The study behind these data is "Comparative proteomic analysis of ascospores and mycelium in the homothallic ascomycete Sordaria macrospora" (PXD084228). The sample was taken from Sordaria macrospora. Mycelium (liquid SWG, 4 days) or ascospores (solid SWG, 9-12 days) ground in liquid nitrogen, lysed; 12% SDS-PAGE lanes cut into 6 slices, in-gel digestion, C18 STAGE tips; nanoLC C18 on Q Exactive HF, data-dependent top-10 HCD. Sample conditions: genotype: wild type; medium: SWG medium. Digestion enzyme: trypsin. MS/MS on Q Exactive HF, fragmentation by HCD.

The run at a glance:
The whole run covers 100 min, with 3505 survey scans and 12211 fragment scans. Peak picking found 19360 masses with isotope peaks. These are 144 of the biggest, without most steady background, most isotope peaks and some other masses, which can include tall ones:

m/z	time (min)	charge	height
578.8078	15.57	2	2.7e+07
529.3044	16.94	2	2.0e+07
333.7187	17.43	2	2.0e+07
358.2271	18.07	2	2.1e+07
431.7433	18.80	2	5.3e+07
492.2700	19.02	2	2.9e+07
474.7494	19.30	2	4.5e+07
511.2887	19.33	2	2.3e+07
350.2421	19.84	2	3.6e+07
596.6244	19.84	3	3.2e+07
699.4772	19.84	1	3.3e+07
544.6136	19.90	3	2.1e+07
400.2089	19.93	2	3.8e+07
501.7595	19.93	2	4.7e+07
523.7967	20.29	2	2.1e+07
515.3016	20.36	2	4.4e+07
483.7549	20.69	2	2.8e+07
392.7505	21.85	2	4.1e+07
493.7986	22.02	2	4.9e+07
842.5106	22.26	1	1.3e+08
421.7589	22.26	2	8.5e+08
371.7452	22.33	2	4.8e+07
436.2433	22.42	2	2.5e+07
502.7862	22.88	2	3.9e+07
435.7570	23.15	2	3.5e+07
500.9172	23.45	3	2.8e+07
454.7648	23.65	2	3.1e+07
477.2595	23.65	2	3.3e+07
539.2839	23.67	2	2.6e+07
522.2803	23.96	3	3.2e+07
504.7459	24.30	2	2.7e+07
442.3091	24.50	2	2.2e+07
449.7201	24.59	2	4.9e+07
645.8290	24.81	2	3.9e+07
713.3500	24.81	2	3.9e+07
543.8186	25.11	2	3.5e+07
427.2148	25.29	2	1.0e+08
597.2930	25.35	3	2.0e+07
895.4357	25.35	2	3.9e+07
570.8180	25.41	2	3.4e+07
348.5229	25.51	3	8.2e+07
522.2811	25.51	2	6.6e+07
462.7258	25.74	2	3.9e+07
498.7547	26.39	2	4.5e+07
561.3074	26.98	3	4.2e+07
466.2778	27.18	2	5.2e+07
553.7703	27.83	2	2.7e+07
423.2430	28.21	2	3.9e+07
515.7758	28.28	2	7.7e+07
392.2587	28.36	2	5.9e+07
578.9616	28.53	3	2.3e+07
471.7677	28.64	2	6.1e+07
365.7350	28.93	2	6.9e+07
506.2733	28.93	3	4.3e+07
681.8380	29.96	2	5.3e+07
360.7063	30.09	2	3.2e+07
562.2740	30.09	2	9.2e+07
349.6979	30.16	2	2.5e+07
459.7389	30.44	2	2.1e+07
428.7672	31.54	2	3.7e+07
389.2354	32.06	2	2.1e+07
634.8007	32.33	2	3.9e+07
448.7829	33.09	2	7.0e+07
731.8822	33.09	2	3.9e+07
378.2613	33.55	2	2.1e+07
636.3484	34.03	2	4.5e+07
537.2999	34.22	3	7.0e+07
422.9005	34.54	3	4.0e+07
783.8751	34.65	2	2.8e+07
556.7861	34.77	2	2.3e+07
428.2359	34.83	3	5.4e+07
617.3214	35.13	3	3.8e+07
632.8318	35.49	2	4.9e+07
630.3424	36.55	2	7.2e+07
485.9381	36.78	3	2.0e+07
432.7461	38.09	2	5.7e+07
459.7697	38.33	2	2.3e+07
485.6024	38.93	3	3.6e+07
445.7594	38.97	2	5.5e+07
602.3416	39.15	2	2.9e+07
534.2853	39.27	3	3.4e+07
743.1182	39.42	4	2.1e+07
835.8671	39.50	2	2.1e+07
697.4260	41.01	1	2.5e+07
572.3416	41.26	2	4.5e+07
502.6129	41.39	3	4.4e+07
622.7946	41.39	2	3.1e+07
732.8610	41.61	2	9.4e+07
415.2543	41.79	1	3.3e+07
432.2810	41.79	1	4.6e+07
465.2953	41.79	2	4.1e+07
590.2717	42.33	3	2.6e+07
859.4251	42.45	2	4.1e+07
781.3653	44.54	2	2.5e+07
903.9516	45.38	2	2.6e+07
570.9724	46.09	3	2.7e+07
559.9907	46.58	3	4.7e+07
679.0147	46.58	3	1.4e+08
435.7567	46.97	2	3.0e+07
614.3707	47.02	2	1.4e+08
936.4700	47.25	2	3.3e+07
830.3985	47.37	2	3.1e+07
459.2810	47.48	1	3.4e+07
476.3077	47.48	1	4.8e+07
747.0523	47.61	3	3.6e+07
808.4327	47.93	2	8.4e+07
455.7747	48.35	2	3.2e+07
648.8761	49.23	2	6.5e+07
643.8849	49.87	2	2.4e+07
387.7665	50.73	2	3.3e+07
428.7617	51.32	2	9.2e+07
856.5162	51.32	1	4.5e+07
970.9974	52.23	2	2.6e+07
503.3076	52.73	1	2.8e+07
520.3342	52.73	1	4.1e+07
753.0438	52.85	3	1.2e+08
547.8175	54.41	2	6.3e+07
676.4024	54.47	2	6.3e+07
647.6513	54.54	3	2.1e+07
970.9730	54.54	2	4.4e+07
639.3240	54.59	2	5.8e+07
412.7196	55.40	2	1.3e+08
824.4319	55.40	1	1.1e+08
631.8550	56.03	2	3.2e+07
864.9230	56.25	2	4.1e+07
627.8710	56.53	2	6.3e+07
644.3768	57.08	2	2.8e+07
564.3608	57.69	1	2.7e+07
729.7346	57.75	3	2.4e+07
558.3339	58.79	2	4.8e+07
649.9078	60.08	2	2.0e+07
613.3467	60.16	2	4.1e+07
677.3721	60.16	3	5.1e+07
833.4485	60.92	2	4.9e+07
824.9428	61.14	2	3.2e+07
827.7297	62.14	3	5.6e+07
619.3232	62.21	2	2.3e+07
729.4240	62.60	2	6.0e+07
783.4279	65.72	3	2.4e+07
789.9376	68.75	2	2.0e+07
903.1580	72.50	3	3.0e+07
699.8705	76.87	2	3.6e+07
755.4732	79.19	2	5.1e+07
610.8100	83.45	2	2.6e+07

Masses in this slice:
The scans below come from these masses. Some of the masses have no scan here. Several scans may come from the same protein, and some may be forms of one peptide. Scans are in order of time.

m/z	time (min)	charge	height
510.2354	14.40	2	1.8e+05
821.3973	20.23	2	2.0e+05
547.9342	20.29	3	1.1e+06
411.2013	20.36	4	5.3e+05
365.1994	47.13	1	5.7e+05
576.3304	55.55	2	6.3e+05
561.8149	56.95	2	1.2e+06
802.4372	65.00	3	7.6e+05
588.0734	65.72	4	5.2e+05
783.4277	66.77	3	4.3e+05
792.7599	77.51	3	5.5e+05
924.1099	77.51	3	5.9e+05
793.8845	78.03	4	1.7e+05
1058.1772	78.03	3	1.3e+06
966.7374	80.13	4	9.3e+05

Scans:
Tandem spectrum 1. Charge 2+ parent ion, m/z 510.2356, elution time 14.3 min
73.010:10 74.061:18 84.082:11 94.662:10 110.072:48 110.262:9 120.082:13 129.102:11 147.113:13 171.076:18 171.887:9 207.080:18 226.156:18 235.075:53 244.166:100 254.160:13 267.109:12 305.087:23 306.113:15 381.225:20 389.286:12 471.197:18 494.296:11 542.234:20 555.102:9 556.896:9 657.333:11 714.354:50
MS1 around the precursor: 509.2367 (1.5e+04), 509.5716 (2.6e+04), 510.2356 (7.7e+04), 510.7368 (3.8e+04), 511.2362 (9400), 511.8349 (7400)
Possible identities: {"M(+15.99)SAGFEHPK": 0.99}
Peak assignments: 244.166 is y2+, 235.075 is b2+, 714.354 is y6+, 110.072 is imm. H, 381.225 is y3+, 207.080 is a2+, 471.197 is int. GFEH, 171.076 is b2-CH4SO+, 226.156 is y2-H2O+, 306.113 is b3+, 147.113 is y1+, 120.082 is imm. F, 267.109 is int. EH, 129.102 is y1-H2O+, 84.082 is imm. K-NH3, 657.333 is y5+

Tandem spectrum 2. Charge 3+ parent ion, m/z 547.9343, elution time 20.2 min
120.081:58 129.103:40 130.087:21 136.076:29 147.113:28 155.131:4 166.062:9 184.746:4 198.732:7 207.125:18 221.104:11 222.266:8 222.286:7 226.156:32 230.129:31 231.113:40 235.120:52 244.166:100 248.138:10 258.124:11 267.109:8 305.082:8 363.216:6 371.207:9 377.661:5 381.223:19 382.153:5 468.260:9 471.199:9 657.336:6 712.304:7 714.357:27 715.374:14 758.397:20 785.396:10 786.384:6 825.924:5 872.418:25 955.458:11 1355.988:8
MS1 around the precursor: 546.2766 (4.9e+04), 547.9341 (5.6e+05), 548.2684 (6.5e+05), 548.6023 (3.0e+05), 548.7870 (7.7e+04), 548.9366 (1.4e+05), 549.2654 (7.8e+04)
Compared with scan 1, this peptide measures about 622.32 Da heavier. Shared peaks include scan 1's y1+, y2+, y3+, y5+ and y6+.
Possible identities: {"QFLPHM(+15.99)SAGFEHPK": 0.99}
Peak assignments: 244.166 is y2+, 120.081 is imm. F, 235.120 is int. PH, 129.103 is y1-H2O+, 226.156 is y2-H2O+, 147.113 is y1+, 714.357 is y6+, 872.418 is y8+, 130.087 is y1-NH3+, 381.223 is y3+, 207.125 is int. PH-CO, 258.124 is b2-H2O+, 955.458 is y9-CH4SO+, 248.138 is a2+, 785.396 is y7+, 371.207 is b3-H2O+, 471.199 is int. GFEH, 468.260 is b4-H2O+, 267.109 is int. EH, 363.216 is y3-H2O+, 657.336 is y5+, 382.153 is int. PHM(+15.99)

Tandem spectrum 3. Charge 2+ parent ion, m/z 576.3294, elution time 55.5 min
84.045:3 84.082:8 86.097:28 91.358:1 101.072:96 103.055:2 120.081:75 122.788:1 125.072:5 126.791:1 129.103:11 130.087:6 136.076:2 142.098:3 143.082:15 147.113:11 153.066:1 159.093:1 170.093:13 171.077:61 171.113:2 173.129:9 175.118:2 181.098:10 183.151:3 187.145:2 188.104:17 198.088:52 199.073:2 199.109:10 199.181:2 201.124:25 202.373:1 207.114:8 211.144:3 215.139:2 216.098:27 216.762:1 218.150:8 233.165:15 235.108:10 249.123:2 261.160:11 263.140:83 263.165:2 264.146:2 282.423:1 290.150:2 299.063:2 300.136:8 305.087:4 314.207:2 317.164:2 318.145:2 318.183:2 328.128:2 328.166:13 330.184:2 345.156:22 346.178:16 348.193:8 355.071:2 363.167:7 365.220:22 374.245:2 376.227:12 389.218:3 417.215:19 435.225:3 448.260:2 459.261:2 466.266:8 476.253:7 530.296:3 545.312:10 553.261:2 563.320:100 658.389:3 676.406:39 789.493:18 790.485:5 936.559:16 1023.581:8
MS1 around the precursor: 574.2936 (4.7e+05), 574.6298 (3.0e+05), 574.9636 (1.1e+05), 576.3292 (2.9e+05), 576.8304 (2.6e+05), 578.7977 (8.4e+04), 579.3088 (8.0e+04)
Possible identities: {"(+57.02)-ASFILPTFAK": 0.90}
Peak assignments: 563.320 is y5+, 101.072 is a1+, 120.081 is imm. F, 198.088 is b2-H2O+, 676.406 is y6+, 86.097 is imm. L/I, 216.098 is b2+, 201.124 is y2-NH3+, 345.156 is b3-H2O+, 365.220 is y3+, 417.215 is int. PTFA, 789.493 is y7+, 188.104 is a2+, 936.559 is y8+, 346.178 is int. PTF, 233.165 is int. FI-CO, 328.166 is int. PTF-H2O, 261.160 is int. FI, 129.103 is y1-H2O+, 147.113 is y1+, 181.098 is int. PT-H2O, 545.312 is y5-H2O+, 235.108 is int. SF, 199.109 is int. PT, 348.193 is y3-NH3+, 466.266 is y4+, 218.150 is y2+, 1023.581 is y9+, 207.114 is int. SF-CO, 84.082 is imm. K-NH3, 476.253 is b4+, 363.167 is b3+, 130.087 is y1-NH3+, 183.151 is int. LP-CO, 211.144 is int. LP, 658.389 is y6-H2O+, 448.260 is y4-H2O+, 459.261 is int. LPTF, 171.113 is int. PT-CO, 249.123 is int. TF, 374.245 is int. FIL

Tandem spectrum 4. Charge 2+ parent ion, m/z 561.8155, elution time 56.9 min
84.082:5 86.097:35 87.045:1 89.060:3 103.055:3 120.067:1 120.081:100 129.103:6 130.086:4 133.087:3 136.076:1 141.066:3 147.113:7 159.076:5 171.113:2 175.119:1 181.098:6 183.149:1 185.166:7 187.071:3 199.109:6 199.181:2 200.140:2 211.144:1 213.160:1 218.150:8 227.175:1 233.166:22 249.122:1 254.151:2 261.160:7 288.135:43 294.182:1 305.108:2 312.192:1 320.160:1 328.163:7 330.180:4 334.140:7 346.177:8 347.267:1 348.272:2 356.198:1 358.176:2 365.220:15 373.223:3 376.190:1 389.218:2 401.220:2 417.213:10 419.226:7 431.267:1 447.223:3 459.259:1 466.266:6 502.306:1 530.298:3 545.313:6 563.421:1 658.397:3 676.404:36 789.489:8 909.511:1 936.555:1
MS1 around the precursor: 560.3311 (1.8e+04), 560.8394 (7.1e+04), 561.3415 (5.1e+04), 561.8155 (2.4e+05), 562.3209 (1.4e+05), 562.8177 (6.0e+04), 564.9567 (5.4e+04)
Relative to scan 3, the neutral mass is about 29.03 Da lighter. Shared peaks include scan 3's y1+, y2+, y3+, y4+, y6+, y7+ and y8+. Shifted by that mass: that scan's b2+ to 187.071, b3+ to 334.140, b4+ to 447.223.
Possible identities: {"(+27.99)-ASFILPTFAK": 0.80, "AS(+27.99)FILPTFAK": 0.05}
The peaks do not settle the modification site.
Peak assignments for the first candidate: 120.081 is imm. F, 676.404 is y6+, 86.097 is imm. L/I, 233.166 is int. FI-CO, 365.220 is y3+, 417.213 is int. PTFA, 789.489 is y7+, 346.177 is int. PTF, 218.150 is y2+, 419.226 is a4+, 261.160 is int. FI, 334.140 is b3+, 147.113 is y1+, 129.103 is y1-H2O+, 466.266 is y4+, 199.109 is int. PT, 545.313 is y5-H2O+, 181.098 is int. PT-H2O, 84.082 is imm. K-NH3, 159.076 is a2+, 130.086 is y1-NH3+, 187.071 is b2+, 447.223 is b4+, 658.397 is y6-H2O+, 171.113 is int. PT-CO, 199.181 is int. IL-CO, 200.140 is y2-H2O+, 459.259 is int. LPTF, 312.192 is int. LPT, 211.144 is int. LP, 936.555 is y8+, 294.182 is int. LPT-H2O, 320.160 is int. TFA, 249.122 is int. TF, 183.149 is int. LP-CO, 227.175 is int. IL

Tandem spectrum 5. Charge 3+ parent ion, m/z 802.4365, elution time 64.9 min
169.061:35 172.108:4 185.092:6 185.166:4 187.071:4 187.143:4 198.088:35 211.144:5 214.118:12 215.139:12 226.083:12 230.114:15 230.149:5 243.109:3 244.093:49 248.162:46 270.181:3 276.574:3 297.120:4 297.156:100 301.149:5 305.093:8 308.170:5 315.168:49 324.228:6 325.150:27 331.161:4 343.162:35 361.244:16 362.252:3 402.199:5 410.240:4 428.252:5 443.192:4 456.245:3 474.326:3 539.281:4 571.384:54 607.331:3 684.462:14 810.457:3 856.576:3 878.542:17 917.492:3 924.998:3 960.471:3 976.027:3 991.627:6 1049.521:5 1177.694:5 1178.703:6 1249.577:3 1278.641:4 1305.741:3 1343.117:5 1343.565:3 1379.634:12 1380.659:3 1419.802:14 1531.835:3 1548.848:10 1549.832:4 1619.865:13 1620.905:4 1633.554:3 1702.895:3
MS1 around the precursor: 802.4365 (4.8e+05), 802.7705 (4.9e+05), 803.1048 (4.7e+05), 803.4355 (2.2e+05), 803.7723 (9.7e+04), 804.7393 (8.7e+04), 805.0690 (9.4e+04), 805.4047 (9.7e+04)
Possible identities: {"EGGVITTQAENQWLH(+57.02)LPLITK": 0.90}
Peak assignments: 571.384 is y5+, 315.168 is a4+, 244.093 is b3+, 248.162 is y2+, 343.162 is b4+, 169.061 is b2-H2O+, 325.150 is b4-H2O+, 878.542 is y7+, 361.244 is y3+, 230.114 is int. TQ, 684.462 is y6+, 1419.802 is y11+, 1619.865 is y13+, 226.083 is b3-H2O+, 215.139 is int. IT, 214.118 is int. GGV, 1548.848 is y12+, 324.228 is int. LPL, 991.627 is y8+, 1178.703 is y9+ 13C, 1177.694 is y9+, 428.252 is a5+, 402.199 is int. TTQA, 301.149 is int. TQA, 211.144 is int. LP, 308.170 is int. LH(+57.02), 230.149 is y2-H2O+, 539.281 is b6-H2O+, 187.071 is b2+, 187.143 is int. IT-CO, 331.161 is int. TTQ, 270.181 is int. GVI, 456.245 is b5+, 474.326 is y4+, 1531.835 is y12-NH3+, 243.109 is int. NQ, 810.457 is y13++, 924.998 is y15++, 607.331 is int. WLH(+57.02)L

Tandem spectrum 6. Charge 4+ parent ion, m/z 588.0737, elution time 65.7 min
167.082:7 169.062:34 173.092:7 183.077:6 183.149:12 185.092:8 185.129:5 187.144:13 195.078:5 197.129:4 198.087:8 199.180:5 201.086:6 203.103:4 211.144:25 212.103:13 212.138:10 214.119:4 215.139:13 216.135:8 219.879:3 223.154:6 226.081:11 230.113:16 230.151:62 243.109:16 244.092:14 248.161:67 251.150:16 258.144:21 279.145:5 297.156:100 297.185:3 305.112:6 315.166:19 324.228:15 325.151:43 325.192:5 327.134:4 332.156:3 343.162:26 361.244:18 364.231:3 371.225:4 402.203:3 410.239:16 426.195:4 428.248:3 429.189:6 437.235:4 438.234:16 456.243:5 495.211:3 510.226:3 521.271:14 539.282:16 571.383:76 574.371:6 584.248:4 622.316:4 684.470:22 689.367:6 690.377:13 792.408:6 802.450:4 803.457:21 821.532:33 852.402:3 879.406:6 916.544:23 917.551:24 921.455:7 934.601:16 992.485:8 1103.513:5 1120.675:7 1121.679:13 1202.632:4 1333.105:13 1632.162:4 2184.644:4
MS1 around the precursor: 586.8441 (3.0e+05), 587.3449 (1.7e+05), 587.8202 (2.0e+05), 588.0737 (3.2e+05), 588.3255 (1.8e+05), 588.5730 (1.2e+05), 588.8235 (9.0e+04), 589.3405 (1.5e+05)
Possible identities: {"EGGVITTQAENQWLHLPLITK with an M+1 precursor": 0.95}
Peak assignments: 571.383 is y5+, 248.161 is y2+, 230.151 is y2-H2O+, 325.151 is b4-H2O+, 169.062 is b2-H2O+, 821.532 is y7+, 343.162 is b4+, 211.144 is int. LP, 684.470 is y6+, 315.166 is a4+, 361.244 is y3+, 539.282 is b6-H2O+, 251.150 is int. LH, 934.601 is y8+, 438.234 is b5-H2O+, 243.109 is int. NQ, 230.113 is int. TQ, 324.228 is int. LPL, 244.092 is b3+, 212.103 is int. TQ-H2O, 215.139 is int. IT, 1121.679 is y9+ 13C, 187.144 is int. IT-CO, 183.149 is int. LP-CO, 226.081 is b3-H2O+, 185.092 is int. TT-H2O, 1120.675 is y9+, 173.092 is int. AE-CO, 201.086 is int. AE, 183.077 is int. AE-H2O, 429.189 is int. NQW, 223.154 is int. LH-CO, 456.243 is b5+, 214.119 is int. GGV, 197.129 is int. IT-H2O, 203.103 is int. TT, 428.248 is a5+

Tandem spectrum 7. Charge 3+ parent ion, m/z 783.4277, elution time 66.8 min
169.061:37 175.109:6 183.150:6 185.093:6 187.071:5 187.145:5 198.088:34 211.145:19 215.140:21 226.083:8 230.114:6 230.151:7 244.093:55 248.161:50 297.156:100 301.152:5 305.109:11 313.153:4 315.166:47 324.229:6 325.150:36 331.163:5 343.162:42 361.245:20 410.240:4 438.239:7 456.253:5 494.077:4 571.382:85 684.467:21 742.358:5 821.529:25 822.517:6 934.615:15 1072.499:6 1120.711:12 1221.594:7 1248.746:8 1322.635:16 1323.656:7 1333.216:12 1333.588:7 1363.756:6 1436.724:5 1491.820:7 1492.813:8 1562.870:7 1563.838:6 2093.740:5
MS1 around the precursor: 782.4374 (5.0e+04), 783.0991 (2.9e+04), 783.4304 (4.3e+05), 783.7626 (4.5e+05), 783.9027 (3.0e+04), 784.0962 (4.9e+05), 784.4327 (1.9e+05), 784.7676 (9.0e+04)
Compared with scan 5, the neutral mass is about 57.03 Da lighter. Shared peaks include scan 5's b2+, b3+, b4+, y2+, y3+, y5+ and y6+. Moved by the same mass: scan 5's y7+ to 821.529, y8+ to 934.615, y12+ to 1491.820, y13+ to 1562.870.
Possible identities: {"EGGVITTQAENQWLHLPLITK": 0.99}
Peak assignments: 571.382 is y5+, 244.093 is b3+, 248.161 is y2+, 315.166 is a4+, 343.162 is b4+, 169.061 is b2-H2O+, 325.150 is b4-H2O+, 821.529 is y7+, 684.467 is y6+, 215.140 is int. IT, 361.245 is y3+, 211.145 is int. LP, 934.615 is y8+, 1492.813 is y12+ 13C, 1248.746 is y10+, 226.083 is b3-H2O+, 230.151 is y2-H2O+, 1562.870 is y13+, 1491.820 is y12+, 438.239 is b5-H2O+, 183.150 is int. LP-CO, 324.229 is int. LPL, 230.114 is int. TQ, 301.152 is int. TQA, 187.145 is int. IT-CO, 331.163 is int. TTQ, 187.071 is b2+, 313.153 is int. TTQ-H2O

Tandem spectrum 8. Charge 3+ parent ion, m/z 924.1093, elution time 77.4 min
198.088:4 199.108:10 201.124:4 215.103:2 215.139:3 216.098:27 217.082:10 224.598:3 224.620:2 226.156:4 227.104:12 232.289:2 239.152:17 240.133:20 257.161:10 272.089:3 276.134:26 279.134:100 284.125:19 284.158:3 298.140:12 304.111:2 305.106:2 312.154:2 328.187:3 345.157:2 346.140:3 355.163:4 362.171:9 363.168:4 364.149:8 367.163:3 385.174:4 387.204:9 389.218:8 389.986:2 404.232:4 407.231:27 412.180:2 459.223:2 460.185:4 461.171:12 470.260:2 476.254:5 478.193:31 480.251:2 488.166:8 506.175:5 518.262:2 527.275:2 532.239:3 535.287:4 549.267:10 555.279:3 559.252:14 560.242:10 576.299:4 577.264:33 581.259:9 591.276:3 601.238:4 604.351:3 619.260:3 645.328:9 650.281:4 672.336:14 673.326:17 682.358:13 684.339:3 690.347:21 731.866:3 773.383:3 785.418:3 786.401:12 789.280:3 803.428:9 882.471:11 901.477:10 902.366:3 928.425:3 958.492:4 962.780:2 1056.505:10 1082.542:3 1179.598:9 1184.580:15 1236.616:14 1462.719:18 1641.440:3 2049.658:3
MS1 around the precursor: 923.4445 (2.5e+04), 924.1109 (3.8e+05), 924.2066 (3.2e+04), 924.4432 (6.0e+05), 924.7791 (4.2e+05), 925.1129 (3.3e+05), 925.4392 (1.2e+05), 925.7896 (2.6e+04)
Possible identities: {"NTFDVIITDSSDPEGPAESLFQKPY": 0.99}
Peak assignments: 279.134 is y2+, 577.264 is b5+, 478.193 is b4+, 407.231 is y3+, 216.098 is b2+, 276.134 is int. FQ, 690.347 is b6+, 284.125 is int. PEG, 1462.719 is y13+, 673.326 is b6-NH3+, 1236.616 is y11+, 559.252 is b5-H2O+, 672.336 is b6-H2O+, 682.358 is y5+, 227.104 is int. PE, 298.140 is int. PAE, 786.401 is b7-NH3+, 461.171 is b4-NH3+, 882.471 is y7+, 217.082 is int. TD, 549.267 is a5+, 560.242 is b5-NH3+, 257.161 is int. QK, 199.108 is int. PE-CO, 362.171 is int. FDV, 581.259 is int. PEGPAE, 645.328 is int. PAESLF, 1179.598 is y10+, 803.428 is b7+, 389.218 is y3-H2O+, 364.149 is int. TFD, 476.254 is int. SLFQ, 535.287 is y4+, 404.232 is int. FQK, 198.088 is b2-H2O+, 385.174 is int. PAES, 355.163 is int. EGPA, 226.156 is int. KP, 201.124 is int. SL, 460.185 is b4-H2O+, 363.168 is b3+, 785.418 is b7-H2O+, 731.866 is y13++, 215.139 is int. IT, 346.140 is b3-NH3+, 328.187 is int. DVI, 1082.542 is y9+, 345.157 is b3-H2O+, 304.111 is int. TDS, 518.262 is y4-NH3+, 215.103 is int. DV

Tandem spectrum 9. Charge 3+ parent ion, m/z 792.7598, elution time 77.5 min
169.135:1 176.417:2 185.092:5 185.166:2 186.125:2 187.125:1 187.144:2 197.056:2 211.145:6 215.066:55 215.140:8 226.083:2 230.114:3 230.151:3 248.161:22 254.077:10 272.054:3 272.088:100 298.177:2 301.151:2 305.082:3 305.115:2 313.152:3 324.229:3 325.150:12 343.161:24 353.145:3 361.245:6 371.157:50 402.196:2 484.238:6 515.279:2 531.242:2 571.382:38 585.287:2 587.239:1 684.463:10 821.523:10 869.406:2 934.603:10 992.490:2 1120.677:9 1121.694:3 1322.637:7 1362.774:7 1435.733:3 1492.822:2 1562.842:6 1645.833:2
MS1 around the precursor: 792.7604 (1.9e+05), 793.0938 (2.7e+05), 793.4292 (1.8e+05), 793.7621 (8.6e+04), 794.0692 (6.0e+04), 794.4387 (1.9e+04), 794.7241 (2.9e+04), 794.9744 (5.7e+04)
Compared with scan 7, the neutral mass is about 28.00 Da heavier. Shared peaks include scan 7's y2+, y3+, y5+, y6+, y7+, y8+ and y13+. Moved by the same mass: scan 7's b2+ to 215.066, b3+ to 272.088, b4+ to 371.157.
Possible identities: {"(+27.99)-EGGVITTQAENQWLHLPLITK": 0.90}
Peak assignments: 272.088 is b3+, 215.066 is b2+, 371.157 is b4+, 571.382 is y5+, 343.161 is a4+, 248.161 is y2+, 254.077 is b3-H2O+, 684.463 is y6+, 934.603 is y8+, 821.523 is y7+, 1120.677 is y9+, 215.140 is int. IT, 1362.774 is y11+, 211.145 is int. LP, 361.245 is y3+, 1562.842 is y13+, 484.238 is b5+, 230.151 is y2-H2O+, 324.229 is int. LPL, 353.145 is b4-H2O+, 230.114 is int. TQ, 187.144 is int. IT-CO, 197.056 is b2-H2O+, 301.151 is int. TQA, 585.287 is b6+, 402.196 is int. TTQA

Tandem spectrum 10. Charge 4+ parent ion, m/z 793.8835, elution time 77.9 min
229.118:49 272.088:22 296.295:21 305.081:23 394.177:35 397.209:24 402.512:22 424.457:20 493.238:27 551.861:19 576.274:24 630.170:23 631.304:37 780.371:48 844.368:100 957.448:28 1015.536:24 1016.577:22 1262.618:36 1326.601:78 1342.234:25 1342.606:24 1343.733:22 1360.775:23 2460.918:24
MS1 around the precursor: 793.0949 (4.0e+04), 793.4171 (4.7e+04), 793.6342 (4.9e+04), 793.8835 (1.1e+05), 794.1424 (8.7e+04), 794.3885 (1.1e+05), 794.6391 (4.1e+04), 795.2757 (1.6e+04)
Possible identities: {"EVFPVAEYAYTTIPTYPSGQIGFM(+15.99)VC(+57.02)SK with an M+1 precursor": 0.60, "other": 0.40}
Peak assignments: 844.368 is y7+, 1326.601 is y12+, 229.118 is b2+, 780.371 is y7-CH4SO+, 631.304 is int. PVAEYA, 1262.618 is y12-CH4SO+, 394.177 is y3+, 957.448 is y8+, 493.238 is y4+, 397.209 is int. PVAE

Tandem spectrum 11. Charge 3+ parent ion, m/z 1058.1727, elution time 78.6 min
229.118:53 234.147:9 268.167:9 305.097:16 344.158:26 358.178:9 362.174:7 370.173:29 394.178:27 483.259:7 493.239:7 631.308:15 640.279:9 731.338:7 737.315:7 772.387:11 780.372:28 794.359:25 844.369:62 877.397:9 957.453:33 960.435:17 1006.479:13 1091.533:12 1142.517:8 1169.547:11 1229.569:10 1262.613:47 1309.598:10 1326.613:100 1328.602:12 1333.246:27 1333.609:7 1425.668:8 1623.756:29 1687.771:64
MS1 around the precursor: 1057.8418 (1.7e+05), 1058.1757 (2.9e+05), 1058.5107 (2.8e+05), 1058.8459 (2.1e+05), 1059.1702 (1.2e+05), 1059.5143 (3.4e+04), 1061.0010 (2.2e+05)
Possible identities: {"EVFPVAEYAYTTIPTYPSGQIGFM(+15.99)VC(+57.02)SK with an M+1 precursor": 0.99}
Peak assignments: 1326.613 is y12+, 1687.771 is y15+, 844.369 is y7+, 229.118 is b2+, 1262.613 is y12-CH4SO+, 957.453 is y8+, 370.173 is int. PSGQ, 780.372 is y7-CH4SO+, 394.178 is y3+, 631.308 is int. PVAEYA, 1006.479 is b9+, 1169.547 is b10+, 772.387 is b7+, 1229.569 is y11+, 1309.598 is y12-NH3+, 358.178 is b3-H2O+, 234.147 is y2+, 268.167 is int. PVA, 640.279 is y5+, 1142.517 is y10+, 493.239 is y4+, 483.259 is int. PSGQI

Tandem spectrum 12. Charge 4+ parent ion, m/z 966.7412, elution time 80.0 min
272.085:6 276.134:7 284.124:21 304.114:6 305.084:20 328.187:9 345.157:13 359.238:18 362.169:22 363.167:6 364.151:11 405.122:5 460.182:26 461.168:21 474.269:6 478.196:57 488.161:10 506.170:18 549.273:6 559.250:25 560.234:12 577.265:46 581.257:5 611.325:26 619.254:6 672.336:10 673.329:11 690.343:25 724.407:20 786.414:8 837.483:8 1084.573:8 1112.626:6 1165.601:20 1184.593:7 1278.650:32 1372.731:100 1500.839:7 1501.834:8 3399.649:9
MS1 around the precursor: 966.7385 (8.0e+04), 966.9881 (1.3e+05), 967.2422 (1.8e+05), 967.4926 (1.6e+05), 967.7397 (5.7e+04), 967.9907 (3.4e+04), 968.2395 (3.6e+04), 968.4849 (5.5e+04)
Compared with scan 8, this peptide measures about 1093.63 Da heavier. The peaks in common include that scan's b3+, b4+, b5+ and b6+. Shifted by that mass: that scan's y3+ to 1500.839 (y12+ here).
Possible identities: {"NTFDVIITDSSDPEGPAESLFQKPYFQLLHDALR": 0.90}
Peak assignments: 1372.731 is y11+, 478.196 is b4+, 577.265 is b5+, 1278.650 is y22++, 611.325 is y5+, 460.182 is b4-H2O+, 559.250 is b5-H2O+, 690.343 is b6+, 362.169 is int. FDV, 461.168 is b4-NH3+, 284.124 is int. PEG, 1165.601 is y20++, 724.407 is y6+, 359.238 is y3+, 345.157 is b3-H2O+, 560.234 is b5-NH3+, 364.151 is int. TFD, 673.329 is b6-NH3+, 672.336 is b6-H2O+, 328.187 is int. DVI, 786.414 is b7-NH3+, 1501.834 is y12+ 13C, 837.483 is y7+, 276.134 is int. FQ, 1500.839 is y12+, 363.167 is b3+, 1112.626 is y9+, 474.269 is y4+, 304.114 is int. TDS, 405.122 is int. DSSD, 581.257 is int. PEGPAE

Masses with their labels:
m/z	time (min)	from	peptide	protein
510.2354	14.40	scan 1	M(+15.99)SAGFEHPK	PABS domain-containing protein (A0A8S8ZQ55)
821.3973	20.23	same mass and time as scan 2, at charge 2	QFLPHM(+15.99)SAGFEHPK	PABS domain-containing protein (A0A8S8ZQ55)
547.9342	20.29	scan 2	QFLPHM(+15.99)SAGFEHPK	PABS domain-containing protein (A0A8S8ZQ55)
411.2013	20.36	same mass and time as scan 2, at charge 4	QFLPHM(+15.99)SAGFEHPK	PABS domain-containing protein (A0A8S8ZQ55)
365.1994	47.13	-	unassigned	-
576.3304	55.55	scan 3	(+57.02)-ASFILPTFAK	PABS domain-containing protein (A0A8S8ZQ55)
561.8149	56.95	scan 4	(+27.99)-ASFILPTFAK (site uncertain)	PABS domain-containing protein (A0A8S8ZQ55)
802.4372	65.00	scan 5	EGGVITTQAENQWLH(+57.02)LPLITK	PABS domain-containing protein (A0A8S8ZQ55)
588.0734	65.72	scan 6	EGGVITTQAENQWLHLPLITK with an M+1 precursor	PABS domain-containing protein (A0A8S8ZQ55)
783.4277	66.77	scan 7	EGGVITTQAENQWLHLPLITK	PABS domain-containing protein (A0A8S8ZQ55)
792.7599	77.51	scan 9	(+27.99)-EGGVITTQAENQWLHLPLITK	PABS domain-containing protein (A0A8S8ZQ55)
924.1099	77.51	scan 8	NTFDVIITDSSDPEGPAESLFQKPY	PABS domain-containing protein (A0A8S8ZQ55)
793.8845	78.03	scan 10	EVFPVAEYAYTTIPTYPSGQIGFM(+15.99)VC(+57.02)SK with an M+1 precursor (uncertain)	PABS domain-containing protein (A0A8S8ZQ55), if the peptide is right
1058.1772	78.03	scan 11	EVFPVAEYAYTTIPTYPSGQIGFM(+15.99)VC(+57.02)SK with an M+1 precursor	PABS domain-containing protein (A0A8S8ZQ55)
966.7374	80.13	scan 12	NTFDVIITDSSDPEGPAESLFQKPYFQLLHDALR	PABS domain-containing protein (A0A8S8ZQ55)

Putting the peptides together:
- Scans 1, 2, 3, 4, 5, 6, 7, 8, 9, 11 and 12: 7 peptides of PABS domain-containing protein (SMACR_06606, A0A8S8ZQ55). These scans cover residues 128-141, 158-212, 219-246 and 278-287 of its 291 residues. Scan 10 may belong here too.